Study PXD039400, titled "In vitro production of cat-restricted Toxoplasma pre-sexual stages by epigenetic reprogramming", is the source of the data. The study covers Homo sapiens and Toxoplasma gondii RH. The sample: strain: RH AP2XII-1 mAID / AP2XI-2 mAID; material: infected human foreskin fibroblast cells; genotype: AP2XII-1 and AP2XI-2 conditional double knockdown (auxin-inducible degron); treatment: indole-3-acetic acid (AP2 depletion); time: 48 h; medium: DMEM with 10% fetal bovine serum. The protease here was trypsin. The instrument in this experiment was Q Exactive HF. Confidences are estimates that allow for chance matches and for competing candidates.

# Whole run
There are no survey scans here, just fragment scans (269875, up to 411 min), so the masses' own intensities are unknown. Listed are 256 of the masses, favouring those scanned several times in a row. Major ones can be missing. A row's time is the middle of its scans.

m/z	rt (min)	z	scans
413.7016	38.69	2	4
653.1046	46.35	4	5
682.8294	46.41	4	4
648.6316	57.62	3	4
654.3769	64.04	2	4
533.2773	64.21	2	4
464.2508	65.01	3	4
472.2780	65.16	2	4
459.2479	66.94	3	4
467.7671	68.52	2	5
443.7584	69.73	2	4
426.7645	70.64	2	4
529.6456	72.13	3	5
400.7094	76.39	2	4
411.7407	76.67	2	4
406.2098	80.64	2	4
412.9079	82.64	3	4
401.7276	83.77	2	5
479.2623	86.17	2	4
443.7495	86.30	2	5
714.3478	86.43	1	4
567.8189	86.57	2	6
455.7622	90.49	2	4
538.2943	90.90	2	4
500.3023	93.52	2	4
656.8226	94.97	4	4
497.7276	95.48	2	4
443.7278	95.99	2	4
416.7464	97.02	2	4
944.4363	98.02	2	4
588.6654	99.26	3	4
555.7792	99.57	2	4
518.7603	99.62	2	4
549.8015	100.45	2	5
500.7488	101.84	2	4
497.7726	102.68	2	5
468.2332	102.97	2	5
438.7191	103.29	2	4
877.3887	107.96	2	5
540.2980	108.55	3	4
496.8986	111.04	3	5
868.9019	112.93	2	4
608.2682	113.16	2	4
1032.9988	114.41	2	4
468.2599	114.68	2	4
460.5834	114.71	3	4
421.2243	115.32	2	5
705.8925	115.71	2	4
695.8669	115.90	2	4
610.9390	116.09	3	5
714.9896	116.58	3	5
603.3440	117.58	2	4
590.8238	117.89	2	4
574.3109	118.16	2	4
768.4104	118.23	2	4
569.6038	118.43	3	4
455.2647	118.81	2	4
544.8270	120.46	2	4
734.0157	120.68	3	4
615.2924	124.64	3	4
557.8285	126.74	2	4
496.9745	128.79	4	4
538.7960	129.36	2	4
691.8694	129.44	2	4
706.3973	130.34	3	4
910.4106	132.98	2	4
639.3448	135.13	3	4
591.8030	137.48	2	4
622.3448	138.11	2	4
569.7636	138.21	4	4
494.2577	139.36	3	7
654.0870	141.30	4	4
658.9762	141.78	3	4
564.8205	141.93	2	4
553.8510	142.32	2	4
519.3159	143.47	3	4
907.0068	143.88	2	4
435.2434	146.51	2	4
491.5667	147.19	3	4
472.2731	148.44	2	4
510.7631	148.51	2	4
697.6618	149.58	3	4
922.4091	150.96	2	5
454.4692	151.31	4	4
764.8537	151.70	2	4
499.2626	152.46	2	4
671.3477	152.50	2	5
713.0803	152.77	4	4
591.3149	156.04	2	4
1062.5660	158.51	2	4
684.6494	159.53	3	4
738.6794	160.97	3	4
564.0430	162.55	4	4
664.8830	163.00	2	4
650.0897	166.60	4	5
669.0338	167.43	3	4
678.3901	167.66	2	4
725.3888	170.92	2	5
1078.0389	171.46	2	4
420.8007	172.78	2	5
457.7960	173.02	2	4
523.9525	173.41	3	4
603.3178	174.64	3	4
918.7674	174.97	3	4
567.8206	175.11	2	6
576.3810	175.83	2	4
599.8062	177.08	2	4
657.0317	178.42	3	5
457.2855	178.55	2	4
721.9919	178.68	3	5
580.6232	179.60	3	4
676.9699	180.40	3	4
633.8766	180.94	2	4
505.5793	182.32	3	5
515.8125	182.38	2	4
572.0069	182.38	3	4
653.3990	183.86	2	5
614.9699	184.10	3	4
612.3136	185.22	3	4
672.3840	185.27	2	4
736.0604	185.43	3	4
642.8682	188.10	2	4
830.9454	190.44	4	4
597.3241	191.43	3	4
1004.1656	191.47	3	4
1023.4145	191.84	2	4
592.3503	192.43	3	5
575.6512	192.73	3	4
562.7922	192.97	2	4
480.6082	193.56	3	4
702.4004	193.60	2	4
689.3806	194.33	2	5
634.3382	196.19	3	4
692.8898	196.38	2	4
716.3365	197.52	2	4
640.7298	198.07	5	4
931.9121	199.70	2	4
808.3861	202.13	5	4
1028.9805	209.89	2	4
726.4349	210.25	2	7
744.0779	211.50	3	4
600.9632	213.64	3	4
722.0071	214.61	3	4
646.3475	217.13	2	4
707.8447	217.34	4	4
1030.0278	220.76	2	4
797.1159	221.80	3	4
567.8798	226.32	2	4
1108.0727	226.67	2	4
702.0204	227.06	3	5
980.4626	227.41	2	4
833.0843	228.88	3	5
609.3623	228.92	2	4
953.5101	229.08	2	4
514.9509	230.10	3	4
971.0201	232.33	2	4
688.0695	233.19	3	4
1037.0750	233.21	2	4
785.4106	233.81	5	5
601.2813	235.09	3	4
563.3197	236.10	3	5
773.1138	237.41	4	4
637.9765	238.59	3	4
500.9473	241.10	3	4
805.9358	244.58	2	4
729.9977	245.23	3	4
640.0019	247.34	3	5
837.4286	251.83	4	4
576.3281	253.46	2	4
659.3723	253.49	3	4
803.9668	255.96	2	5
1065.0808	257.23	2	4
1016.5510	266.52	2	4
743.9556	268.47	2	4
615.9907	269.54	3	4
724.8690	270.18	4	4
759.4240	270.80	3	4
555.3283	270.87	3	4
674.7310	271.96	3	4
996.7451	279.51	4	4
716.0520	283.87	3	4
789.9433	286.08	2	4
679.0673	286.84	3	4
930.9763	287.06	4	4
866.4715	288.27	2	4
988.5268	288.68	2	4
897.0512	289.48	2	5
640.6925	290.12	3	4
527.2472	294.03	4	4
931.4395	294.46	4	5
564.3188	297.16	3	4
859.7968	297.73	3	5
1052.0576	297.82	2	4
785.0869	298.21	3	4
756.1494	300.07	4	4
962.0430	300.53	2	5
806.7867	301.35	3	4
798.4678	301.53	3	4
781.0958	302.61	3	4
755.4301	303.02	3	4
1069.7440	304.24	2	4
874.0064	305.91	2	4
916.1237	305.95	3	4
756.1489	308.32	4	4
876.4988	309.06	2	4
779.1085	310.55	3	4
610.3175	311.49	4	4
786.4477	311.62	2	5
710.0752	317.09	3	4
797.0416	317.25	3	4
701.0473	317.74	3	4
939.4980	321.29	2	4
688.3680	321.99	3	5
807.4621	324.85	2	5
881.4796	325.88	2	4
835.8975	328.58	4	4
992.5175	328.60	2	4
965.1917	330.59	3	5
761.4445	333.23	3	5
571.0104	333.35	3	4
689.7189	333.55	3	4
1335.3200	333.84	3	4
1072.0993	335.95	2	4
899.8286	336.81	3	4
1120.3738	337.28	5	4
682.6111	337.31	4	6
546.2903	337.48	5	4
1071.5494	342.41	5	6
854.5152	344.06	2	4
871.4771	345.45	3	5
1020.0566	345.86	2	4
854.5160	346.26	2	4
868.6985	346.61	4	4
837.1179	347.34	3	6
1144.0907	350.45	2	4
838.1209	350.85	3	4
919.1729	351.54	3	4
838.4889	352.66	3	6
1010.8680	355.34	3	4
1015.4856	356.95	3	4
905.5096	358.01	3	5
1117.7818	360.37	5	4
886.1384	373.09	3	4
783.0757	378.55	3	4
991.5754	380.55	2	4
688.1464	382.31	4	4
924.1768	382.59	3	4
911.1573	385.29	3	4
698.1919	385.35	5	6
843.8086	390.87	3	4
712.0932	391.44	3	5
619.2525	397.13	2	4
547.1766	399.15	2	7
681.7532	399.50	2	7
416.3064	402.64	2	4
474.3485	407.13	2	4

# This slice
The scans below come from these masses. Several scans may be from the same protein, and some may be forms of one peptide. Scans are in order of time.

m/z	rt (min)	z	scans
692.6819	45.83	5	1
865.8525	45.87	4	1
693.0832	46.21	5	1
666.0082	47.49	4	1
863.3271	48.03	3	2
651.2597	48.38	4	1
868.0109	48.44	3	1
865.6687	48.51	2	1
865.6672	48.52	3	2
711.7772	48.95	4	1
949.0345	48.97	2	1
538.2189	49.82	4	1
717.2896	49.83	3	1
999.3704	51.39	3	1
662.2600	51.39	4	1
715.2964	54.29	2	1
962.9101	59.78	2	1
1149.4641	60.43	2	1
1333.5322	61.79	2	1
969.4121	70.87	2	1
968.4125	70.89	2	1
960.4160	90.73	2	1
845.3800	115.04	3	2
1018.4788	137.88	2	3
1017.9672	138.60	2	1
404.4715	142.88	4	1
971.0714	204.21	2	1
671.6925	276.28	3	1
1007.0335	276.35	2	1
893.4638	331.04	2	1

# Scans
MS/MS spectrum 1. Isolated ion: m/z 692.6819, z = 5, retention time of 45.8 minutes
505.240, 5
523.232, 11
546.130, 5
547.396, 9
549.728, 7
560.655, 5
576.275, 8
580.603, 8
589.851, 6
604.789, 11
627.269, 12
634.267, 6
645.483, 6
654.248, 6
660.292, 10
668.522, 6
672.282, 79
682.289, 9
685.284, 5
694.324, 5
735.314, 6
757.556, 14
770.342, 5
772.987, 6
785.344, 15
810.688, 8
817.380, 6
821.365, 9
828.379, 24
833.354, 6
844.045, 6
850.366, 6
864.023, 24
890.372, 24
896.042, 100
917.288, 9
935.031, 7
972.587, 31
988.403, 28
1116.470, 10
Peptide candidates:
- EGAGTQDDPC[Carbamidomethyl]IDRDEC[Carbamidomethyl]ATNTHQC[Carbamidomethyl]PAHSTC[Carbamidomethyl]R	high
Protein: Microneme protein MIC12 (BN1205_109190, B9QP44, Toxoplasma gondii)
Labelled peaks: 523.232 = y4, 660.292 = y5, 828.379 = y7, 988.403 = y8, 1116.470 = y9, 627.269 = y10 2+, 785.344 = y13 2+, 896.042 = y22 3+, 549.728 = y9-H2O 2+

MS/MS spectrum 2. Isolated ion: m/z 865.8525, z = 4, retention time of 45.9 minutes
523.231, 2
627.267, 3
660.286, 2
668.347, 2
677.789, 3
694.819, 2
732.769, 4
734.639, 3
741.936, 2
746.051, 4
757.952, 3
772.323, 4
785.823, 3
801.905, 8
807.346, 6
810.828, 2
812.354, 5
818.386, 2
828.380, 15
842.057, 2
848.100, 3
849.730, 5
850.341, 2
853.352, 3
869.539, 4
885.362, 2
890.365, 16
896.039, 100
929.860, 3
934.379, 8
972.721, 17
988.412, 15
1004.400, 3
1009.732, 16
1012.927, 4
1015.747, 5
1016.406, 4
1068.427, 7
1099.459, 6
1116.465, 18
Peptide candidates:
- EGAGTQDDPC[Carbamidomethyl]IDRDEC[Carbamidomethyl]ATNTHQC[Carbamidomethyl]PAHSTC[Carbamidomethyl]R isolated at M+1	low
- EGAGTQDDPC[Carbamidomethyl]IDRDEC[Carbamidomethyl]ATN[Deamidated]THQC[Carbamidomethyl]PAHSTC[Carbamidomethyl]R	very low
Protein: Microneme protein MIC12 (BN1205_109190, B9QP44, Toxoplasma gondii)
Labelled peaks (best match): 523.231 = y4, 660.286 = y5, 828.380 = y7, 988.412 = y8, 1116.465 = y9, 627.267 = y10 2+, 677.789 = y11 2+, 896.039 = y22 3+, 934.379 = y23 3+, 972.721 = y24 3+

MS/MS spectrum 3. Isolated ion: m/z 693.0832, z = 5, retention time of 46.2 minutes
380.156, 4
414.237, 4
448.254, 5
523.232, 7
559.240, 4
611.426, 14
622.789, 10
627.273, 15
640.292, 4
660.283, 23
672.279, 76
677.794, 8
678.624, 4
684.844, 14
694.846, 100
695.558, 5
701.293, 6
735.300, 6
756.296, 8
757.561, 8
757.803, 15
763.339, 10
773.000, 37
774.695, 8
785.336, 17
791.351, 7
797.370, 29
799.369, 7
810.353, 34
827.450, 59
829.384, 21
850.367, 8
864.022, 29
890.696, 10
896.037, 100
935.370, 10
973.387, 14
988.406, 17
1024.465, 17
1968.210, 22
Peptide candidates:
- EGAGTQDDPC[Carbamidomethyl]IDRDEC[Carbamidomethyl]ATNTHQC[Carbamidomethyl]PAHSTC[Carbamidomethyl]R isolated at M+2	moderate
- EGAGTQDDPC[Carbamidomethyl]IDRDEC[Carbamidomethyl]ATN[Deamidated]THQC[Carbamidomethyl]PAHSTC[Carbamidomethyl]R isolated at M+1	very low
- EGAGTQ[Deamidated]DDPC[Carbamidomethyl]IDRDEC[Carbamidomethyl]ATNTHQC[Carbamidomethyl]PAHSTC[Carbamidomethyl]R isolated at M+1	very low
Protein: Microneme protein MIC12 (BN1205_109190, B9QP44, Toxoplasma gondii)
Labelled peaks (best match): 523.232 = y4, 660.283 = y5, 988.406 = y8, 627.273 = y10 2+, 677.794 = y11 2+, 785.336 = y13 2+, 810.353 = y20 3+, 896.037 = y22 3+

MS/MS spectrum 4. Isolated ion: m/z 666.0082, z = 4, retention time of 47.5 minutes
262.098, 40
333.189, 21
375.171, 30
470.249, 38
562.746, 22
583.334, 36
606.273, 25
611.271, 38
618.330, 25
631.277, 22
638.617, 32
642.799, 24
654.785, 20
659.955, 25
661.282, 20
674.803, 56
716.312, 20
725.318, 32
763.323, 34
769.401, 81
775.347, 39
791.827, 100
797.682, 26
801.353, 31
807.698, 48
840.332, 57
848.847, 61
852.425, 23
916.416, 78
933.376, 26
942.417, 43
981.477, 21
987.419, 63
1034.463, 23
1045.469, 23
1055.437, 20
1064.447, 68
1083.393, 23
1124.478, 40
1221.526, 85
Peptide candidates:
- M[Oxidation]NLC[Carbamidomethyl]ADDENGGC[Carbamidomethyl]SPHADC[Carbamidomethyl]EHLDK	high
Protein: Microneme protein MIC12 (BN1205_109190, B9QP44, Toxoplasma gondii)
Labelled peaks: 801.353 = y6, 987.419 = y8, 1124.478 = y9, 562.746 = y9 2+, 1221.526 = y10, 611.271 = y10 2+, 654.785 = y11 2+, 763.323 = y13 2+, 791.827 = y14 2+, 848.847 = y15 2+, 375.171 = b3, 840.332 = y15-NH3 2+

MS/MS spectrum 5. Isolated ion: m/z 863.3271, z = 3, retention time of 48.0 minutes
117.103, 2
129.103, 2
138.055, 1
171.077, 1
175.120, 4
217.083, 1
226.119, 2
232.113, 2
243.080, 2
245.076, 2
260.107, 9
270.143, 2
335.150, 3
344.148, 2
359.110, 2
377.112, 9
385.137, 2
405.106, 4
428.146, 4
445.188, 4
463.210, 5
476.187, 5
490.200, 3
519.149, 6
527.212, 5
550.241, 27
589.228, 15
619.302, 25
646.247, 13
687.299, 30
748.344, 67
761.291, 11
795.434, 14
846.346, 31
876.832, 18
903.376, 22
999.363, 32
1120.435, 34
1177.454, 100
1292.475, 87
Peptide candidates:
- VC[Carbamidomethyl]TDIDEC[Carbamidomethyl]ATEN[Deamidated]GGC[Carbamidomethyl]SEHSQC[Carbamidomethyl]R isolated at M+2	high
Protein: Microneme protein MIC12 (BN1205_109190, B9QP44, Toxoplasma gondii)
Labelled peaks: 175.120 = y1, 335.150 = y2, 463.210 = y3, 550.241 = y4, 687.299 = y5, 344.148 = y5 2+, 903.376 = y7, 1120.435 = y9, 1177.454 = y10, 589.228 = y10 2+, 1292.475 = y11, 999.363 = y17 2+, 260.107 = b2, 476.187 = b4, 232.113 = a2, 217.083 = int(TD), 245.076 = int(DE), 377.112 = int(C[Carbamidomethyl]TD), 405.106 = int(DEC[Carbamidomethyl]), 490.200 = int(C[Carbamidomethyl]TDI)

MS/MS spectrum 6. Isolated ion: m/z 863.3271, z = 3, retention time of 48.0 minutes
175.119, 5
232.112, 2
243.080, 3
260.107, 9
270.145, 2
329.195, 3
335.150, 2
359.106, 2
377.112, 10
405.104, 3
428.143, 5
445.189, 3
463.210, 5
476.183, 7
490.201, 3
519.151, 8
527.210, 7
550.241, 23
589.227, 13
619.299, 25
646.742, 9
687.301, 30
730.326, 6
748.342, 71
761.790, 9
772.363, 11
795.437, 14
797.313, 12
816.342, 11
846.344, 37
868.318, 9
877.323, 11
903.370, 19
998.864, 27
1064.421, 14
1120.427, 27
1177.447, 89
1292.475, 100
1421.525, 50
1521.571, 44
Peptide candidates:
- VC[Carbamidomethyl]TDIDEC[Carbamidomethyl]ATEN[Deamidated]GGC[Carbamidomethyl]SEHSQC[Carbamidomethyl]R isolated at M+2	high
Protein: Microneme protein MIC12 (BN1205_109190, B9QP44, Toxoplasma gondii)
Labelled peaks: 175.119 = y1, 335.150 = y2, 463.210 = y3, 232.112 = y3 2+, 550.241 = y4, 687.301 = y5, 816.342 = y6, 903.370 = y7, 1120.427 = y9, 1177.447 = y10, 589.227 = y10 2+, 1292.475 = y11, 646.742 = y11 2+, 1421.525 = y12, 761.790 = y13 2+, 797.313 = y14 2+, 877.323 = y15 2+, 260.107 = b2, 476.183 = b4, 868.318 = y15-H2O 2+, 377.112 = int(C[Carbamidomethyl]TD), 490.201 = int(C[Carbamidomethyl]TDI)

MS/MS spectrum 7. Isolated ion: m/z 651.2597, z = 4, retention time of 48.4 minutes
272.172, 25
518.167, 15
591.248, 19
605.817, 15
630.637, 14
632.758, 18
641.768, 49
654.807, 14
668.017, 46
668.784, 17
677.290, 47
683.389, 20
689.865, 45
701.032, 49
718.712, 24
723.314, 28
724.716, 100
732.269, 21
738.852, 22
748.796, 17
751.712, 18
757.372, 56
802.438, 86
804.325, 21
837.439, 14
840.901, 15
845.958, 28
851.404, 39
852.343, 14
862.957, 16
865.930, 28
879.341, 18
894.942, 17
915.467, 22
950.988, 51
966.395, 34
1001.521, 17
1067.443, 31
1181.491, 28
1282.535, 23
Peptide candidates:
- DNQC[Carbamidomethyl]VDIDEC[Carbamidomethyl]ATNTNEC[Carbamidomethyl]HNHR	very high
Protein: Microneme protein MIC12 (BN1205_109190, B9QP44, Toxoplasma gondii)
Labelled peaks: 723.314 = y5, 966.395 = y7, 1067.443 = y8, 1181.491 = y9, 591.248 = y9 2+, 1282.535 = y10, 641.768 = y10 2+, 677.290 = y11 2+, 879.341 = y14 2+, 518.167 = b4, 732.269 = b6, 668.784 = y11-NH3 2+, 748.796 = y12-NH3 2+

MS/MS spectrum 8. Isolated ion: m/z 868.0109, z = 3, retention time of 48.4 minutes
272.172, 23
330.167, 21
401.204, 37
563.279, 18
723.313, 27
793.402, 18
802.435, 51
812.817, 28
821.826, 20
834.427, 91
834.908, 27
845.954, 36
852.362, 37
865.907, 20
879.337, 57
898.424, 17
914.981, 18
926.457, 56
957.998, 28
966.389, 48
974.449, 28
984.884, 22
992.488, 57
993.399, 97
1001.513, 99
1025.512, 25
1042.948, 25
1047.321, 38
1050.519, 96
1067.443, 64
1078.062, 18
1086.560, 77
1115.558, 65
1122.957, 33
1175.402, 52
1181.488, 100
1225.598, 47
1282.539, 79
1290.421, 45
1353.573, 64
Same neutral mass as scan 7, in a different charge state and at about the same time. The peaks in common include scan 7's y5, y7, y8, y9, y10 and y14 2+.
Peptide candidates:
- DNQC[Carbamidomethyl]VDIDEC[Carbamidomethyl]ATNTNEC[Carbamidomethyl]HNHR	very high
Protein: Microneme protein MIC12 (BN1205_109190, B9QP44, Toxoplasma gondii)
Labelled peaks: 563.279 = y4, 723.313 = y5, 852.362 = y6, 966.389 = y7, 1067.443 = y8, 1181.488 = y9, 1282.539 = y10, 1353.573 = y11, 821.826 = y13 2+, 879.337 = y14 2+, 993.399 = y16 2+, 1042.948 = y17 2+, 1122.957 = y18 2+, 812.817 = y13-H2O 2+, 984.884 = y16-NH3 2+

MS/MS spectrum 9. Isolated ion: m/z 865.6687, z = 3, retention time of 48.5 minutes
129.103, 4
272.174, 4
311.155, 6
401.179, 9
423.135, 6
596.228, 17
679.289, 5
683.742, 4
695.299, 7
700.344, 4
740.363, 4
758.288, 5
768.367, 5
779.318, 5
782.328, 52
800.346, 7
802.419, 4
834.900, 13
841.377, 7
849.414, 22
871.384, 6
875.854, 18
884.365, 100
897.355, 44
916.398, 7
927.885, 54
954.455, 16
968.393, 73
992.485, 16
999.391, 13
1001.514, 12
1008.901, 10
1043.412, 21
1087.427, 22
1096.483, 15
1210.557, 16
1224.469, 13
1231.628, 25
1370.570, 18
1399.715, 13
Peptide candidates:
- FDC[Carbamidomethyl]SAC[Carbamidomethyl]SPNADC[Carbamidomethyl]NKADSVC[Carbamidomethyl]TC[Carbamidomethyl]R	very high
Protein: Microneme protein MIC12 (BN1205_109190, B9QP44, Toxoplasma gondii)
Labelled peaks: 596.228 = y4, 695.299 = y5, 782.328 = y6, 897.355 = y7, 968.393 = y8, 1096.483 = y9, 1370.570 = y11, 884.365 = y15 2+, 927.885 = y16 2+, 1043.412 = y18 2+, 1224.469 = y21 2+, 423.135 = b3, 875.854 = y15-NH3 2+, 999.391 = y17-NH3 2+

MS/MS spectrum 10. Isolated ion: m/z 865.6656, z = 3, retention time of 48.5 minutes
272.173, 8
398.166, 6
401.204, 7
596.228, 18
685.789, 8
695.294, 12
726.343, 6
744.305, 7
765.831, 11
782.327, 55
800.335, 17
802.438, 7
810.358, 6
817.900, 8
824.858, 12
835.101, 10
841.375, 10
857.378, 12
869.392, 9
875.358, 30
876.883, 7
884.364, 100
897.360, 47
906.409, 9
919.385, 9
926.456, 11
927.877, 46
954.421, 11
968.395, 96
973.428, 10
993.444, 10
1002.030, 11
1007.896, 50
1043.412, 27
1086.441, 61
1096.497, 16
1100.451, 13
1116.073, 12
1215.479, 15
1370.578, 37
The same precursor as scan 9 and at about the same time. The peaks in common include scan 9's y6, y7, y8, y9, y11, y15 2+, y16 2+ and y18 2+.
Peptide candidates:
- FDC[Carbamidomethyl]SAC[Carbamidomethyl]SPNADC[Carbamidomethyl]NKADSVC[Carbamidomethyl]TC[Carbamidomethyl]R	very high
Protein: Microneme protein MIC12 (BN1205_109190, B9QP44, Toxoplasma gondii)
Labelled peaks: 596.228 = y4, 695.294 = y5, 782.327 = y6, 897.360 = y7, 968.395 = y8, 1096.497 = y9, 1370.578 = y11, 685.789 = y11 2+, 884.364 = y15 2+, 927.877 = y16 2+, 1007.896 = y17 2+, 1043.412 = y18 2+, 875.358 = y15-H2O 2+, 398.166 = int(PNAD)

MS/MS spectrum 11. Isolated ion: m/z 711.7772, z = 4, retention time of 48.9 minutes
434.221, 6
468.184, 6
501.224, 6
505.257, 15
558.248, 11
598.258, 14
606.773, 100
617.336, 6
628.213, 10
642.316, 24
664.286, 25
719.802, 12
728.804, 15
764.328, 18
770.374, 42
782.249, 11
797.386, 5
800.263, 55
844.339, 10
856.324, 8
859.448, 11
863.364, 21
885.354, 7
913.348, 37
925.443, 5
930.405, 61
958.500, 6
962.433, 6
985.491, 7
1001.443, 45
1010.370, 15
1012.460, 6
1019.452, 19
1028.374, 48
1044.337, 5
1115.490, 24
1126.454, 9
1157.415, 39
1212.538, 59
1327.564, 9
Peptide candidates:
- GDGHTC[Carbamidomethyl]GDIDEC[Carbamidomethyl]AEDPNAC[Carbamidomethyl]GAHAVC[Carbamidomethyl]R	very high
Protein: Microneme protein MIC12 (BN1205_109190, B9QP44, Toxoplasma gondii)
Labelled peaks: 434.221 = y3, 505.257 = y4, 642.316 = y5, 770.374 = y7, 930.405 = y8, 1001.443 = y9, 501.224 = y9 2+, 1115.490 = y10, 558.248 = y10 2+, 1212.538 = y11, 606.773 = y11 2+, 1327.564 = y12, 664.286 = y12 2+, 728.804 = y13 2+, 764.328 = y14 2+, 844.339 = y15 2+, 468.184 = b5, 628.213 = b6, 800.263 = b8, 913.348 = b9, 1028.374 = b10, 1157.415 = b11, 598.258 = y11-NH3 2+, 719.802 = y13-H2O 2+, 782.249 = b8-H2O, 1010.370 = b10-H2O, 885.354 = a9

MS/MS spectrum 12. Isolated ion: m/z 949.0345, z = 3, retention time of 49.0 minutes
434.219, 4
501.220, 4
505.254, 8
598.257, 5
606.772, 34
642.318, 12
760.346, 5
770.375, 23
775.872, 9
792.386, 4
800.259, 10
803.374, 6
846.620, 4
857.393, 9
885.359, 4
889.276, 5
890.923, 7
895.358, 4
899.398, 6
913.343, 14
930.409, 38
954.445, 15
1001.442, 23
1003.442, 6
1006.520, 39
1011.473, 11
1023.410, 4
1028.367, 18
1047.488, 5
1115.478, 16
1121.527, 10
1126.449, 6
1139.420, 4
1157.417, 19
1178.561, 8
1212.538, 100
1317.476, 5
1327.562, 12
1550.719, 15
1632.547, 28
Peptide candidates:
- GDGHTC[Carbamidomethyl]GDIDEC[Carbamidomethyl]AEDPNAC[Carbamidomethyl]GAHAVC[Carbamidomethyl]R isolated at M+1	very high
Protein: Microneme protein MIC12 (BN1205_109190, B9QP44, Toxoplasma gondii)
Labelled peaks: 434.219 = y3, 505.254 = y4, 642.318 = y5, 770.375 = y7, 930.409 = y8, 1001.442 = y9, 501.220 = y9 2+, 1115.478 = y10, 1212.538 = y11, 606.772 = y11 2+, 1327.562 = y12, 800.259 = b8, 913.343 = b9, 1028.367 = b10, 1157.417 = b11, 1632.547 = b15, 598.257 = y11-NH3 2+, 1139.420 = b11-H2O

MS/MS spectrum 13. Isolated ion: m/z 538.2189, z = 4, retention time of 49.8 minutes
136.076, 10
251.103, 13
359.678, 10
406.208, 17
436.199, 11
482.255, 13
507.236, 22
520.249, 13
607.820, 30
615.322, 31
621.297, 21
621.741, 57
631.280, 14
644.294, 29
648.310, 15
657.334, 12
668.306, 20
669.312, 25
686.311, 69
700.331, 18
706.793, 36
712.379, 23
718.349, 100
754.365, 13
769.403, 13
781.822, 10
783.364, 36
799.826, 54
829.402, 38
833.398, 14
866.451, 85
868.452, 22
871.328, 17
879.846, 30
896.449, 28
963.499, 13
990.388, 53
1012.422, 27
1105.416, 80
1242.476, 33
Peptide candidates:
- IDYC[Carbamidomethyl]GEGLHDC[Carbamidomethyl]GEHATC[Carbamidomethyl]R	very high
Protein: Microneme protein MIC12 (BN1205_109190, B9QP44, Toxoplasma gondii)
Labelled peaks: 436.199 = y3, 507.236 = y4, 644.294 = y5, 990.388 = y8, 1105.416 = y9, 1242.476 = y10, 621.741 = y10 2+, 706.793 = y12 2+, 799.826 = y14 2+, 879.846 = y15 2+, 871.328 = y15-NH3 2+, 136.076 = imm(Y)

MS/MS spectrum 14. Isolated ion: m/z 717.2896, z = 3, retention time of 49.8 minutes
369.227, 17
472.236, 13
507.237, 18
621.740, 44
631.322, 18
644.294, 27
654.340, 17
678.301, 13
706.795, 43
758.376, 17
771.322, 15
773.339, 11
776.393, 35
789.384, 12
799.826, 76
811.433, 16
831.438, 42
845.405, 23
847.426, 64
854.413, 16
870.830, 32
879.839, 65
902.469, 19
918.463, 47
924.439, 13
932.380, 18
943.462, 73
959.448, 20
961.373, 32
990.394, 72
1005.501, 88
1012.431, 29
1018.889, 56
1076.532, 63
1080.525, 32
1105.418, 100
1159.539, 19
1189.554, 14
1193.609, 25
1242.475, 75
The same neutral mass as scan 13, at another charge and at about the same time. Shared peaks include that scan's y5, y8, y9, y10, y10 2+, y12 2+, y14 2+ and y15 2+.
Peptide candidates:
- IDYC[Carbamidomethyl]GEGLHDC[Carbamidomethyl]GEHATC[Carbamidomethyl]R	very high
Protein: Microneme protein MIC12 (BN1205_109190, B9QP44, Toxoplasma gondii)
Labelled peaks: 507.237 = y4, 644.294 = y5, 773.339 = y6, 990.394 = y8, 1105.418 = y9, 1242.475 = y10, 621.740 = y10 2+, 706.795 = y12 2+, 771.322 = y13 2+, 799.826 = y14 2+, 879.839 = y15 2+, 961.373 = y16 2+, 1018.889 = y17 2+, 870.830 = y15-H2O 2+
Further peaks fit a co-eluting peptide: ADATASAASAGGLTDR (2+, m/z 717.85): 776.393 = y8, 847.426 = y9, 918.463 = y10, 1005.501 = y11, 1076.532 = y12

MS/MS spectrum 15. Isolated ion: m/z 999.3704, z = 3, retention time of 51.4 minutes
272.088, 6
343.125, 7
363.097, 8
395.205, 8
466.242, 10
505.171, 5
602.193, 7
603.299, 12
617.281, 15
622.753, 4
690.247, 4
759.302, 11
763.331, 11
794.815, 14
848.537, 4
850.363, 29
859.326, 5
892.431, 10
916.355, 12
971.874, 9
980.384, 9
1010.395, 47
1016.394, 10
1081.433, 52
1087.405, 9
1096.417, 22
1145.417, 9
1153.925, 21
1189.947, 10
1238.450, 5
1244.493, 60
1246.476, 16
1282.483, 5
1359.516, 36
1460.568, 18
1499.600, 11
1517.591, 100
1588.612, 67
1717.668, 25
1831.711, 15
Peptide candidates:
- SDC[Carbamidomethyl]AANADC[Carbamidomethyl]AENEAGTDYAC[Carbamidomethyl]SC[Carbamidomethyl]HAGYR	very high
Protein: Microneme protein MIC12 (BN1205_109190, B9QP44, Toxoplasma gondii)
Labelled peaks: 395.205 = y3, 466.242 = y4, 603.299 = y5, 763.331 = y6, 850.363 = y7, 1010.395 = y8, 1081.433 = y9, 1244.493 = y10, 622.753 = y10 2+, 1359.516 = y11, 1460.568 = y12, 1517.591 = y13, 759.302 = y13 2+, 1588.612 = y14, 794.815 = y14 2+, 1717.668 = y15, 859.326 = y15 2+, 1831.711 = y16, 916.355 = y16 2+, 1016.394 = y18 2+, 1096.417 = y19 2+, 1153.925 = y20 2+, 1246.476 = y22 2+, 363.097 = b3, 505.171 = b5, 690.247 = b7, 1499.600 = y13-H2O, 971.874 = y17-H2O 2+, 1087.405 = y19-H2O 2+, 1145.417 = y20-NH3 2+, 602.193 = b6-NH3

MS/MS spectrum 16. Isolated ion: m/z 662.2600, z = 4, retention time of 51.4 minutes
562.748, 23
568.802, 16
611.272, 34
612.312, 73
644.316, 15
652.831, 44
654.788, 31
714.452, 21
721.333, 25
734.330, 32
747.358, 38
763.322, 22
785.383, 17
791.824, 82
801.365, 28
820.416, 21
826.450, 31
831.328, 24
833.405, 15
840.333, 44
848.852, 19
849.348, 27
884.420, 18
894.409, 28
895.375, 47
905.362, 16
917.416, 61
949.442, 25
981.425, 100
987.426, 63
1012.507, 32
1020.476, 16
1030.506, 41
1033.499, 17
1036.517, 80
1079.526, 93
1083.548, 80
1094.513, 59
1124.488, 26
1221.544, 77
Peptide candidates:
- MNLC[Carbamidomethyl]ADDENGGC[Carbamidomethyl]SPHADC[Carbamidomethyl]EHLDK isolated at M+1	moderate
- MNLC[Carbamidomethyl]ADDEN[Deamidated]GGC[Carbamidomethyl]SPHADC[Carbamidomethyl]EHLDK	very low
- MN[Deamidated]LC[Carbamidomethyl]ADDENGGC[Carbamidomethyl]SPHADC[Carbamidomethyl]EHLDK	very low
Protein: Microneme protein MIC12 (BN1205_109190, B9QP44, Toxoplasma gondii)
Labelled peaks (best match): 801.365 = y6, 987.426 = y8, 1124.488 = y9, 562.748 = y9 2+, 1221.544 = y10, 611.272 = y10 2+, 654.788 = y11 2+, 763.322 = y13 2+, 791.824 = y14 2+, 848.852 = y15 2+, 840.333 = y15-NH3 2+, 849.348 = y15 2+ iso1

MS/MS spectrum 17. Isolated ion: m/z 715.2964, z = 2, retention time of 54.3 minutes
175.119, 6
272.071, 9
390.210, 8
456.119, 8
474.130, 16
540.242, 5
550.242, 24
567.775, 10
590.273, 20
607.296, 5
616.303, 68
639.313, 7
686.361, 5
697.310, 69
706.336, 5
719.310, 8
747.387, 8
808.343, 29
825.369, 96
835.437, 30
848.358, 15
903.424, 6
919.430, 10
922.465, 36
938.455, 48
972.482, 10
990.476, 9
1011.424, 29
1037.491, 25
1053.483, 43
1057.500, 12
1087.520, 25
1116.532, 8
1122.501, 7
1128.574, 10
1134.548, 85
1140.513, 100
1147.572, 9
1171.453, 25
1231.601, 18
Peptide candidates:
- EC[Carbamidomethyl]SDIQFC[Carbamidomethyl]SAGR	very high
Protein: Microneme protein MIC12 (BN1205_109190, B9QP44, Toxoplasma gondii)
Labelled peaks: 175.119 = y1, 390.210 = y4, 550.242 = y5, 697.310 = y6, 825.369 = y7, 938.455 = y8, 1053.483 = y9, 1140.513 = y10, 808.343 = y7-NH3, 1122.501 = y10-H2O, 272.071 = b2-H2O, 474.130 = b4-H2O
Further peaks fit a co-eluting peptide: GAAPPDSPVVYSDR (2+, m/z 715.85): 540.242 = y4, 639.313 = y5, 835.437 = y7, 922.465 = y8, 1037.491 = y9, 1134.548 = y10, 1231.601 = y11

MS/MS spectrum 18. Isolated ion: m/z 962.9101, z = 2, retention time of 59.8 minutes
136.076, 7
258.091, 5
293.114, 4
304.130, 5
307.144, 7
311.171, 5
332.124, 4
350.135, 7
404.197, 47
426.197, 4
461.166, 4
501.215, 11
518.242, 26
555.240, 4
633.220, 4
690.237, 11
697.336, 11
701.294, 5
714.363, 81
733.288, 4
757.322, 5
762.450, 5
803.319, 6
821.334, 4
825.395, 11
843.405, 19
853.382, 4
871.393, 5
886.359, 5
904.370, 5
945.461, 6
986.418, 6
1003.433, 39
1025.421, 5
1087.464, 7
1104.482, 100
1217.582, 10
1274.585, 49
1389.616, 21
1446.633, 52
Peptide candidates:
- EGYEGDGLTC[Carbamidomethyl]EPVNPC[Carbamidomethyl]K	very high
Protein: Microneme protein MIC12 (BN1205_109190, B9QP44, Toxoplasma gondii)
Labelled peaks: 307.144 = y2, 404.197 = y3, 518.242 = y4, 714.363 = y6, 843.405 = y7, 1003.433 = y8, 1104.482 = y9, 1274.585 = y11, 1389.616 = y12, 1446.633 = y13, 350.135 = b3, 821.334 = b8, 501.215 = y4-NH3, 697.336 = y6-NH3, 825.395 = y7-H2O, 986.418 = y8-NH3, 1087.464 = y9-NH3, 332.124 = b3-H2O, 461.166 = b4-H2O, 633.220 = b6-H2O, 690.237 = b7-H2O, 803.319 = b8-H2O, 904.370 = b9-H2O, 258.091 = int(PC[Carbamidomethyl]), 293.114 = int(YE), 311.171 = int(PVN), 136.076 = imm(Y)

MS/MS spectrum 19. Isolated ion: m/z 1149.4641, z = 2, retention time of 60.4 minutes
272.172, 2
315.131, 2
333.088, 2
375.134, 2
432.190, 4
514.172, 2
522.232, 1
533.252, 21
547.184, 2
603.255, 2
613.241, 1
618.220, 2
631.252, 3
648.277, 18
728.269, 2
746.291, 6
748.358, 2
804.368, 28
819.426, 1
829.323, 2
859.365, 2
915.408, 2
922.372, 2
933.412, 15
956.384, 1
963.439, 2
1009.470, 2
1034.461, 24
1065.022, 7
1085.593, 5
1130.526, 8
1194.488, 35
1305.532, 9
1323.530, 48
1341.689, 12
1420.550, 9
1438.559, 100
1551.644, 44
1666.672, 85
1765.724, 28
Peptide candidates:
- GAADGC[Carbamidomethyl]VDIDEC[Carbamidomethyl]TEGVDTC[Carbamidomethyl]PR isolated at M+1	very high
Protein: Microneme protein MIC12 (BN1205_109190, B9QP44, Toxoplasma gondii)
Labelled peaks: 272.172 = y2, 533.252 = y4, 648.277 = y5, 804.368 = y7, 933.412 = y8, 1034.461 = y9, 1194.488 = y10, 1323.530 = y11, 1438.559 = y12, 1551.644 = y13, 1666.672 = y14, 1765.724 = y15, 315.131 = b4, 631.252 = b7, 859.365 = b9, 915.408 = y8-H2O, 1305.532 = y11-H2O, 1420.550 = y12-H2O, 514.172 = b6-H2O, 613.241 = b7-H2O, 728.269 = b8-H2O, 956.384 = b10-H2O, 603.255 = a7, 333.088 = int(DGC[Carbamidomethyl]), 375.134 = int(C[Carbamidomethyl]VD)

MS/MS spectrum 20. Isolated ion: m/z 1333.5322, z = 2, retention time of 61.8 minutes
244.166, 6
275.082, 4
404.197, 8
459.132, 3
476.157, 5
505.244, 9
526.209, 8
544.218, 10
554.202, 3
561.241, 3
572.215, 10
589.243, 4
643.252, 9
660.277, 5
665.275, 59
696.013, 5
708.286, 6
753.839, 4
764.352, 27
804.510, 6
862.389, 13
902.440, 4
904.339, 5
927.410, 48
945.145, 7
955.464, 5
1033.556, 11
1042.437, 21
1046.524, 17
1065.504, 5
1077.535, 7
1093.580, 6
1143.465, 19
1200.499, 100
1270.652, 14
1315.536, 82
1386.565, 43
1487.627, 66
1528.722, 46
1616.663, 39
Peptide candidates:
- GGC[Carbamidomethyl]NSLATC[Carbamidomethyl]EETADGTDYVC[Carbamidomethyl]TC[Carbamidomethyl]PK	very high
Protein: Microneme protein MIC12 (BN1205_109190, B9QP44, Toxoplasma gondii)
Labelled peaks: 244.166 = y2, 404.197 = y3, 505.244 = y4, 665.275 = y5, 764.352 = y6, 927.410 = y7, 1042.437 = y8, 1200.499 = y10, 1315.536 = y11, 1386.565 = y12, 1487.627 = y13, 1616.663 = y14, 275.082 = b3, 476.157 = b5, 589.243 = b6, 660.277 = b7, 459.132 = b5-NH3, 572.215 = b6-NH3, 643.252 = b7-NH3, 904.339 = b9-NH3

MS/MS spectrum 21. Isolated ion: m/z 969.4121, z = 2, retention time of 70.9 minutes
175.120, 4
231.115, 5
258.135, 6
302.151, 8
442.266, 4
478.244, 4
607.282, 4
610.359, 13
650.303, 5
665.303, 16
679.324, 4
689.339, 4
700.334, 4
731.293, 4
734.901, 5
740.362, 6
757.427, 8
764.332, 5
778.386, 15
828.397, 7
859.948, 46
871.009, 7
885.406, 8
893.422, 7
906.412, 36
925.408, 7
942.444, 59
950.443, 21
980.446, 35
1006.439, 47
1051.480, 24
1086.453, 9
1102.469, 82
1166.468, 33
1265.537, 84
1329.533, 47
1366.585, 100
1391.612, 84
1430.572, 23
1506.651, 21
Peptide candidates:
- FTAWTYC[Carbamidomethyl]GGQNAM[Oxidation]QER isolated at M+2	high
Protein: Microneme protein MIC12 (BN1205_109190, B9QP44, Toxoplasma gondii)
Labelled peaks: 175.120 = y1, 650.303 = y5, 764.332 = y6, 1006.439 = y9, 1166.468 = y10, 1329.533 = y11, 1430.572 = y12, 607.282 = b5, 700.334 = y6-CH4SO, 828.397 = y7-CH4SO, 942.444 = y9-CH4SO, 1102.469 = y10-CH4SO, 1265.537 = y11-CH4SO, 1366.585 = y12-CH4SO, 231.115 = b2-H2O, 302.151 = b3-H2O

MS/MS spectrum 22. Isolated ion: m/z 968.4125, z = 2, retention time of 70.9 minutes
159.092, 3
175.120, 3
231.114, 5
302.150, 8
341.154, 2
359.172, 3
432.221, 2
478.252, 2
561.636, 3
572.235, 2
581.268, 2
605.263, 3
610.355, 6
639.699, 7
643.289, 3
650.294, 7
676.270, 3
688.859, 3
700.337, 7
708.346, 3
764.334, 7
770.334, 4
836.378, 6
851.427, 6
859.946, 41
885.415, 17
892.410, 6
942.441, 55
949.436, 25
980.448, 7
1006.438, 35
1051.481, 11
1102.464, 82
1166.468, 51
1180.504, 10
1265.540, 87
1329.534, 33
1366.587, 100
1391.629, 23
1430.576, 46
Peptide candidates:
- FTAWTYC[Carbamidomethyl]GGQNAM[Oxidation]QER	very high
Protein: Microneme protein MIC12 (BN1205_109190, B9QP44, Toxoplasma gondii)
Labelled peaks: 175.120 = y1, 432.221 = y3, 650.294 = y5, 764.334 = y6, 1006.438 = y9, 1166.468 = y10, 1329.534 = y11, 1430.576 = y12, 700.337 = y6-CH4SO, 885.415 = y8-CH4SO, 942.441 = y9-CH4SO, 1102.464 = y10-CH4SO, 1265.540 = y11-CH4SO, 1366.587 = y12-CH4SO, 231.114 = b2-H2O, 302.150 = b3-H2O, 359.172 = int(TAW), 159.092 = imm(W)

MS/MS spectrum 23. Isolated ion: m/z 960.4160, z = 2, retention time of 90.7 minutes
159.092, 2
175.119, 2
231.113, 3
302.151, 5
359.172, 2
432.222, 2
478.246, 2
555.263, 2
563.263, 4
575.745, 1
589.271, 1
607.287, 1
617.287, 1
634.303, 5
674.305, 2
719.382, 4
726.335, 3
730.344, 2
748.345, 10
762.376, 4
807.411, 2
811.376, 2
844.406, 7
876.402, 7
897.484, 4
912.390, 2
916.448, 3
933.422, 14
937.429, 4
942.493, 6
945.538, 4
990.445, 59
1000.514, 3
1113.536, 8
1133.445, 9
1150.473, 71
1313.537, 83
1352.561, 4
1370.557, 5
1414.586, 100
Against scan 22, the neutral mass is about 15.99 Da lighter. The peaks in common include that scan's y1 and y3. Shifted by that mass: scan 22's y5 to 634.303, y6 to 748.345, y9 to 990.445, y10 to 1150.473, y11 to 1313.537.
Peptide candidates:
- FTAWTYC[Carbamidomethyl]GGQNAMQER	very high
Protein: Microneme protein MIC12 (BN1205_109190, B9QP44, Toxoplasma gondii)
Labelled peaks: 175.119 = y1, 432.222 = y3, 563.263 = y4, 634.303 = y5, 748.345 = y6, 876.402 = y7, 933.422 = y8, 990.445 = y9, 1150.473 = y10, 575.745 = y10 2+, 1313.537 = y11, 1414.586 = y12, 607.287 = b5, 1133.445 = y10-NH3, 231.113 = b2-H2O, 302.151 = b3-H2O, 589.271 = b5-H2O, 359.172 = int(TAW), 159.092 = imm(W)

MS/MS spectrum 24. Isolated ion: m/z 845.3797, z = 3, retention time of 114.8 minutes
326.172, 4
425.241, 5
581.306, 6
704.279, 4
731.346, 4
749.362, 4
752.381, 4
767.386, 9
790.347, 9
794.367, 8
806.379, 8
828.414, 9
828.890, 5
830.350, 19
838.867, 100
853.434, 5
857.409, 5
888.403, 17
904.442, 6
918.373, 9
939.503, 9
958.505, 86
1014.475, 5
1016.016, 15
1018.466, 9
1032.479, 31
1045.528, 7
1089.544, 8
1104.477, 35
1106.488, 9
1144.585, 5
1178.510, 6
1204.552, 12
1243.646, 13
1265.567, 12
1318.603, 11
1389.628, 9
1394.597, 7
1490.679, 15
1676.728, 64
Peptide candidates:
- SC[Carbamidomethyl]SPVEVVPGQESC[Carbamidomethyl]NHWSAFTR	high
Protein: Microneme protein MIC12 (BN1205_109190, B9QP44, Toxoplasma gondii)
Labelled peaks: 581.306 = y5, 767.386 = y6, 904.442 = y7, 1178.510 = y9, 1265.567 = y10, 1394.597 = y11, 790.347 = y13 2+, 1676.728 = y14, 838.867 = y14 2+, 888.403 = y15 2+, 830.350 = y14-NH3 2+, 326.172 = int(PVE), 425.241 = int(PVEV)

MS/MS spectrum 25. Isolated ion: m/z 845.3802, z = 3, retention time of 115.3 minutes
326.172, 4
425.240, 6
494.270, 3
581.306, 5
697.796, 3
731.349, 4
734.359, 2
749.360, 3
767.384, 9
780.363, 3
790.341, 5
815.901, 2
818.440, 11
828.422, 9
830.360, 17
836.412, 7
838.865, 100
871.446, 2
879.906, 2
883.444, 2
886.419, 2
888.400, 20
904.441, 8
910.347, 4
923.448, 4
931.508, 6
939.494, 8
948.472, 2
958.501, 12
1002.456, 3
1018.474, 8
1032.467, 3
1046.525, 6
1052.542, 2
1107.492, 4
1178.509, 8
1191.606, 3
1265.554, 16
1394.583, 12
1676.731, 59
Same precursor as scan 24. Recurring here: scan 24's y7, y9, y10, y11, y13 2+, y14, y14 2+ and y15 2+.
Peptide candidates:
- SC[Carbamidomethyl]SPVEVVPGQESC[Carbamidomethyl]NHWSAFTR	very high
Protein: Microneme protein MIC12 (BN1205_109190, B9QP44, Toxoplasma gondii)
Labelled peaks: 494.270 = y4, 581.306 = y5, 767.384 = y6, 904.441 = y7, 1018.474 = y8, 1178.509 = y9, 1265.554 = y10, 1394.583 = y11, 697.796 = y11 2+, 790.341 = y13 2+, 1676.731 = y14, 838.865 = y14 2+, 888.400 = y15 2+, 1002.456 = y17 2+, 749.360 = y6-H2O, 886.419 = y7-H2O, 830.360 = y14-NH3 2+, 326.172 = int(PVE), 425.240 = int(PVEV)

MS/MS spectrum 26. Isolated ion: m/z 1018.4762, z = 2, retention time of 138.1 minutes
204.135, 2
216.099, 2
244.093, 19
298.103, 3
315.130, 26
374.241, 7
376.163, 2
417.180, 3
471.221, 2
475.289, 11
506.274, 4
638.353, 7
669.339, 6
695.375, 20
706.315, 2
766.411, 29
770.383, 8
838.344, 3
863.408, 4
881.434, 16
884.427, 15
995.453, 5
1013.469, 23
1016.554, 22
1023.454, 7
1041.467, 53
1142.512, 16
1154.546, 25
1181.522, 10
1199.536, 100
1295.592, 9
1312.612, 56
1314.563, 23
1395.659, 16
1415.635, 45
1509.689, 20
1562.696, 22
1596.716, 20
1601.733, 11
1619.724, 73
Peptide candidates:
- NEAVGFTC[Carbamidomethyl]IC[Carbamidomethyl]DAGYTGLGK isolated at M+3	high
Protein: Microneme protein MIC12 (BN1205_109190, B9QP44, Toxoplasma gondii)
Labelled peaks: 204.135 = y2, 374.241 = y4, 475.289 = y5, 638.353 = y6, 695.375 = y7, 766.411 = y8, 881.434 = y9, 1041.467 = y10, 1154.546 = y11, 1415.635 = y13, 1562.696 = y14, 1619.724 = y15, 244.093 = b2, 315.130 = b3, 471.221 = b5, 1023.454 = y10-H2O, 298.103 = b3-NH3, 216.099 = a2

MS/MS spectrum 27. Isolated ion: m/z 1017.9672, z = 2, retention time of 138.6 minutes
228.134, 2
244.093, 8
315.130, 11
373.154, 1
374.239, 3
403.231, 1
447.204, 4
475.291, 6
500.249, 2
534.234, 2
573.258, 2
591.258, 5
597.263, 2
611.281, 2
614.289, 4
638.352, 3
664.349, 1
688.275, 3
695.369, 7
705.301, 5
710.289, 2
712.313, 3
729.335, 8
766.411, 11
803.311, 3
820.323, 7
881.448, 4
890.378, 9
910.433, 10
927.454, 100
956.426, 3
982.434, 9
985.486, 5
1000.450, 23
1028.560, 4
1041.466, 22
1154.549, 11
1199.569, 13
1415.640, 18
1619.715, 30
Peptide candidates:
- NEAVGFTC[Carbamidomethyl]IC[Carbamidomethyl]DAGYTGLGK isolated at M+2	very high
Protein: Microneme protein MIC12 (BN1205_109190, B9QP44, Toxoplasma gondii)
Labelled peaks: 374.239 = y4, 475.291 = y5, 638.352 = y6, 695.369 = y7, 766.411 = y8, 881.448 = y9, 1041.466 = y10, 1154.549 = y11, 1415.640 = y13, 1619.715 = y15, 244.093 = b2, 315.130 = b3, 228.134 = int(AVG)

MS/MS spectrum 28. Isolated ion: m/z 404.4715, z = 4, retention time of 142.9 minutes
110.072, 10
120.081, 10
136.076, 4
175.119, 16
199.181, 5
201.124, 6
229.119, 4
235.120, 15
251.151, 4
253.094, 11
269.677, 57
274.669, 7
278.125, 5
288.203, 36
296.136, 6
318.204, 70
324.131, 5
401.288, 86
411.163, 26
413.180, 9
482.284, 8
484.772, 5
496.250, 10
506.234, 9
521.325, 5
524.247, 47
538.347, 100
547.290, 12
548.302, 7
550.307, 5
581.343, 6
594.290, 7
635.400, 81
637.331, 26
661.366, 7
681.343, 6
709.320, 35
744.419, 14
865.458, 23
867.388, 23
Peptide candidates:
- LSAHDLLDDPHLLR	very high
Protein: Cyclophilin, putative (BN1205_089890, B6KFK2, Toxoplasma gondii)
Labelled peaks: 175.119 = y1, 288.203 = y2, 401.288 = y3, 538.347 = y4, 269.677 = y4 2+, 635.400 = y5, 318.204 = y5 2+, 201.124 = b2, 524.247 = b5, 637.331 = b6, 521.325 = y4-NH3, 506.234 = b5-H2O, 496.250 = a5, 229.119 = int(DL), 235.120 = int(PH), 251.151 = int(HL), 253.094 = int(HD), 278.125 = int(SAH-H2O), 296.136 = int(SAH), 324.131 = int(AHD), 411.163 = int(SAHD), 110.072 = imm(H)

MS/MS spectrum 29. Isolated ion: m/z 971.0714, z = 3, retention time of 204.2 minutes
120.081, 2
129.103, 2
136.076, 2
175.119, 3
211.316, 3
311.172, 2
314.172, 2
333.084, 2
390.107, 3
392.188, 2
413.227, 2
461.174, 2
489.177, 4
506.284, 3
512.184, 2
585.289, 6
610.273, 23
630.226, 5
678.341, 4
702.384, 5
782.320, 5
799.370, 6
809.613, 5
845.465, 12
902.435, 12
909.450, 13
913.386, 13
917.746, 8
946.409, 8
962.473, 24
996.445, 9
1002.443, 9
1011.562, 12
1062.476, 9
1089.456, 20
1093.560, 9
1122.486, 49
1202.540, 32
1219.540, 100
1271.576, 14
Peptide candidates:
- GC[Carbamidomethyl]GDVPEGC[Carbamidomethyl]GEFGPWSPPLDDFNNC[Carbamidomethyl]K	low
Protein: Microneme protein MIC12 (BN1205_109190, B9QP44, Toxoplasma gondii), if the peptide is right
Labelled peaks: 1122.486 = y9, 1219.540 = y10, 610.273 = y10 2+, 390.107 = b4, 489.177 = b5, 129.103 = y1-H2O, 333.084 = int(C[Carbamidomethyl]GD), 120.081 = imm(F)

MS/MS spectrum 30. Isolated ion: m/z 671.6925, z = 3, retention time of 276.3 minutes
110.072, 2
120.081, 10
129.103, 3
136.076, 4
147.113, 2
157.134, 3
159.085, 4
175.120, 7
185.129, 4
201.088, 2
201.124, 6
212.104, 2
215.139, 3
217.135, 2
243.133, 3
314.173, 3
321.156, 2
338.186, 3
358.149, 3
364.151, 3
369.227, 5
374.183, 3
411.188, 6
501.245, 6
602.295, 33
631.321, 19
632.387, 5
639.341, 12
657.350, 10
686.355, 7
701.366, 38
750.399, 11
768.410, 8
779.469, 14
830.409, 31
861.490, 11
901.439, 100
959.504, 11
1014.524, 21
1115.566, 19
Peptide candidates:
- LAELETLQTLAEVTYYR	very high
Protein: Uncharacterized protein (BN1205_004970, B6KGU8, Toxoplasma gondii)
Labelled peaks: 175.120 = y1, 338.186 = y2, 501.245 = y3, 602.295 = y4, 701.366 = y5, 830.409 = y6, 901.439 = y7, 1014.524 = y8, 1115.566 = y9, 185.129 = b2, 314.173 = b3, 657.350 = b6, 321.156 = y2-NH3, 639.341 = b6-H2O, 157.134 = a2, 201.088 = int(AE), 201.124 = int(VT), 215.139 = int(TL), 243.133 = int(EL), 136.076 = imm(Y)

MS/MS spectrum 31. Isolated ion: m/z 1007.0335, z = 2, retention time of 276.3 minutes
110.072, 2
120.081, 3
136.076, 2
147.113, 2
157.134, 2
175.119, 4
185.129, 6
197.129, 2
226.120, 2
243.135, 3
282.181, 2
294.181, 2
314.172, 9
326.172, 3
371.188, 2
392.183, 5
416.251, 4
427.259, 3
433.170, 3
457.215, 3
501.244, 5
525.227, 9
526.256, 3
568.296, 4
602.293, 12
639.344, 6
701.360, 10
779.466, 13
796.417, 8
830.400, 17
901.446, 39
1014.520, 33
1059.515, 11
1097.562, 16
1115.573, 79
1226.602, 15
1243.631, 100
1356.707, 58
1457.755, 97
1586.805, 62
Same neutral mass as scan 30, in a different charge state and at about the same time. The peaks in common include that scan's y1, y3, y4, y5, y6, y7, y8 and y9.
Peptide candidates:
- LAELETLQTLAEVTYYR	very high
Protein: Uncharacterized protein (BN1205_004970, B6KGU8, Toxoplasma gondii)
Labelled peaks: 175.119 = y1, 501.244 = y3, 602.293 = y4, 701.360 = y5, 830.400 = y6, 901.446 = y7, 1014.520 = y8, 1115.573 = y9, 1243.631 = y10, 1356.707 = y11, 1457.755 = y12, 1586.805 = y13, 185.129 = b2, 314.172 = b3, 427.259 = b4, 1097.562 = y9-H2O, 1226.602 = y10-NH3, 639.344 = b6-H2O, 157.134 = a2, 243.135 = int(EL), 136.076 = imm(Y)

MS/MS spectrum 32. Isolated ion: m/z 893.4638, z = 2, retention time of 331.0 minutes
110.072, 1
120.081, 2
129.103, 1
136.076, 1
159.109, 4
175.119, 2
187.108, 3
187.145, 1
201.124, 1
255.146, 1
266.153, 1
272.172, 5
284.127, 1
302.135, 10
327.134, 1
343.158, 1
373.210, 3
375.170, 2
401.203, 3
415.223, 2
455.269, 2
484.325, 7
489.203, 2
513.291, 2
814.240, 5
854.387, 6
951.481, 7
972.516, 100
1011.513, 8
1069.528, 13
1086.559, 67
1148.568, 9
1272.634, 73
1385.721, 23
Peptide candidates:
- SVDVLWNPFEDLVPR	very high
Protein: Cyclophilin, putative (BN1205_089890, B6KFK2, Toxoplasma gondii)
Labelled peaks: 175.119 = y1, 272.172 = y2, 484.325 = y4, 972.516 = y8, 1086.559 = y9, 1272.634 = y10, 1385.721 = y11, 187.108 = b2, 302.135 = b3, 401.203 = b4, 255.146 = y2-NH3, 1069.528 = y9-NH3, 284.127 = b3-H2O, 373.210 = a4, 120.081 = imm(F)

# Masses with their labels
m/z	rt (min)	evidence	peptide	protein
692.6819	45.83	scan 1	EGAGTQDDPC[Carbamidomethyl]IDRDEC[Carbamidomethyl]ATNTHQC[Carbamidomethyl]PAHSTC[Carbamidomethyl]R	Microneme protein MIC12 (B9QP44)
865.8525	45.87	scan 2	EGAGTQDDPC[Carbamidomethyl]IDRDEC[Carbamidomethyl]ATNTHQC[Carbamidomethyl]PAHSTC[Carbamidomethyl]R isolated at M+1 (uncertain)	Microneme protein MIC12 (B9QP44)
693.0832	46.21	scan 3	EGAGTQDDPC[Carbamidomethyl]IDRDEC[Carbamidomethyl]ATNTHQC[Carbamidomethyl]PAHSTC[Carbamidomethyl]R isolated at M+2 (uncertain)	Microneme protein MIC12 (B9QP44)
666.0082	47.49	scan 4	M[Oxidation]NLC[Carbamidomethyl]ADDENGGC[Carbamidomethyl]SPHADC[Carbamidomethyl]EHLDK	Microneme protein MIC12 (B9QP44)
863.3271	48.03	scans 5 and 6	VC[Carbamidomethyl]TDIDEC[Carbamidomethyl]ATEN[Deamidated]GGC[Carbamidomethyl]SEHSQC[Carbamidomethyl]R isolated at M+2	Microneme protein MIC12 (B9QP44)
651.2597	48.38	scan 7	DNQC[Carbamidomethyl]VDIDEC[Carbamidomethyl]ATNTNEC[Carbamidomethyl]HNHR	Microneme protein MIC12 (B9QP44)
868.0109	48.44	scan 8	DNQC[Carbamidomethyl]VDIDEC[Carbamidomethyl]ATNTNEC[Carbamidomethyl]HNHR	Microneme protein MIC12 (B9QP44)
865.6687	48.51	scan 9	FDC[Carbamidomethyl]SAC[Carbamidomethyl]SPNADC[Carbamidomethyl]NKADSVC[Carbamidomethyl]TC[Carbamidomethyl]R	Microneme protein MIC12 (B9QP44)
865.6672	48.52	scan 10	FDC[Carbamidomethyl]SAC[Carbamidomethyl]SPNADC[Carbamidomethyl]NKADSVC[Carbamidomethyl]TC[Carbamidomethyl]R	Microneme protein MIC12 (B9QP44)
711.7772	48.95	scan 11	GDGHTC[Carbamidomethyl]GDIDEC[Carbamidomethyl]AEDPNAC[Carbamidomethyl]GAHAVC[Carbamidomethyl]R	Microneme protein MIC12 (B9QP44)
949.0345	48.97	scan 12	GDGHTC[Carbamidomethyl]GDIDEC[Carbamidomethyl]AEDPNAC[Carbamidomethyl]GAHAVC[Carbamidomethyl]R isolated at M+1	Microneme protein MIC12 (B9QP44)
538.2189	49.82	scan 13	IDYC[Carbamidomethyl]GEGLHDC[Carbamidomethyl]GEHATC[Carbamidomethyl]R	Microneme protein MIC12 (B9QP44)
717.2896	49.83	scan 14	IDYC[Carbamidomethyl]GEGLHDC[Carbamidomethyl]GEHATC[Carbamidomethyl]R	Microneme protein MIC12 (B9QP44)
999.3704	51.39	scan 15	SDC[Carbamidomethyl]AANADC[Carbamidomethyl]AENEAGTDYAC[Carbamidomethyl]SC[Carbamidomethyl]HAGYR	Microneme protein MIC12 (B9QP44)
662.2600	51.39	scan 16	MNLC[Carbamidomethyl]ADDENGGC[Carbamidomethyl]SPHADC[Carbamidomethyl]EHLDK isolated at M+1 (uncertain)	Microneme protein MIC12 (B9QP44)
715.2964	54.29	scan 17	EC[Carbamidomethyl]SDIQFC[Carbamidomethyl]SAGR	Microneme protein MIC12 (B9QP44)
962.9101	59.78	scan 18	EGYEGDGLTC[Carbamidomethyl]EPVNPC[Carbamidomethyl]K	Microneme protein MIC12 (B9QP44)
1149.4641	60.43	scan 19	GAADGC[Carbamidomethyl]VDIDEC[Carbamidomethyl]TEGVDTC[Carbamidomethyl]PR isolated at M+1	Microneme protein MIC12 (B9QP44)
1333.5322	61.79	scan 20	GGC[Carbamidomethyl]NSLATC[Carbamidomethyl]EETADGTDYVC[Carbamidomethyl]TC[Carbamidomethyl]PK	Microneme protein MIC12 (B9QP44)
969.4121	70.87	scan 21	FTAWTYC[Carbamidomethyl]GGQNAM[Oxidation]QER isolated at M+2	Microneme protein MIC12 (B9QP44)
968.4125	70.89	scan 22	FTAWTYC[Carbamidomethyl]GGQNAM[Oxidation]QER	Microneme protein MIC12 (B9QP44)
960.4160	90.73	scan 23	FTAWTYC[Carbamidomethyl]GGQNAMQER	Microneme protein MIC12 (B9QP44)
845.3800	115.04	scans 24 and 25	SC[Carbamidomethyl]SPVEVVPGQESC[Carbamidomethyl]NHWSAFTR	Microneme protein MIC12 (B9QP44)
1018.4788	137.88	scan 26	NEAVGFTC[Carbamidomethyl]IC[Carbamidomethyl]DAGYTGLGK isolated at M+3	Microneme protein MIC12 (B9QP44)
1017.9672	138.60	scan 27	NEAVGFTC[Carbamidomethyl]IC[Carbamidomethyl]DAGYTGLGK isolated at M+2	Microneme protein MIC12 (B9QP44)
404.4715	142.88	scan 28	LSAHDLLDDPHLLR	Cyclophilin, putative (B6KFK2)
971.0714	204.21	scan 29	GC[Carbamidomethyl]GDVPEGC[Carbamidomethyl]GEFGPWSPPLDDFNNC[Carbamidomethyl]K (uncertain)	Microneme protein MIC12 (B9QP44), if the peptide is right
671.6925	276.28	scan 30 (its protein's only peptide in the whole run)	LAELETLQTLAEVTYYR	Uncharacterized protein (B6KGU8) (rests on one peptide)
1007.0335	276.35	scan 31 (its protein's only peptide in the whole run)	LAELETLQTLAEVTYYR	Uncharacterized protein (B6KGU8) (rests on one peptide)
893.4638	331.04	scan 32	SVDVLWNPFEDLVPR	Cyclophilin, putative (B6KFK2)

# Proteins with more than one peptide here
- Scans 1, 2, 3, 4, 5, 6, 7, 8, 9, 10, 11, 12, 13, 14, 15, 16, 17, 18, 19, 20, 21, 22, 23, 24, 25, 26 and 27: 15 peptides of Microneme protein MIC12 (BN1205_109190, B9QP44, Toxoplasma gondii). These scans cover residues 34-49, 187-225, 254-283, 393-429, 557-582, 856-894, 902-922, 1000-1021, 1095-1118, 1255-1275, 1387-1409 and 1506-1527 of its 2161 residues. Scan 29 may belong here too.
- Scans 28 and 32: 2 peptides of Cyclophilin, putative (BN1205_089890, B6KFK2, Toxoplasma gondii). These scans cover residues 179-193 and 265-278 of its 575 residues.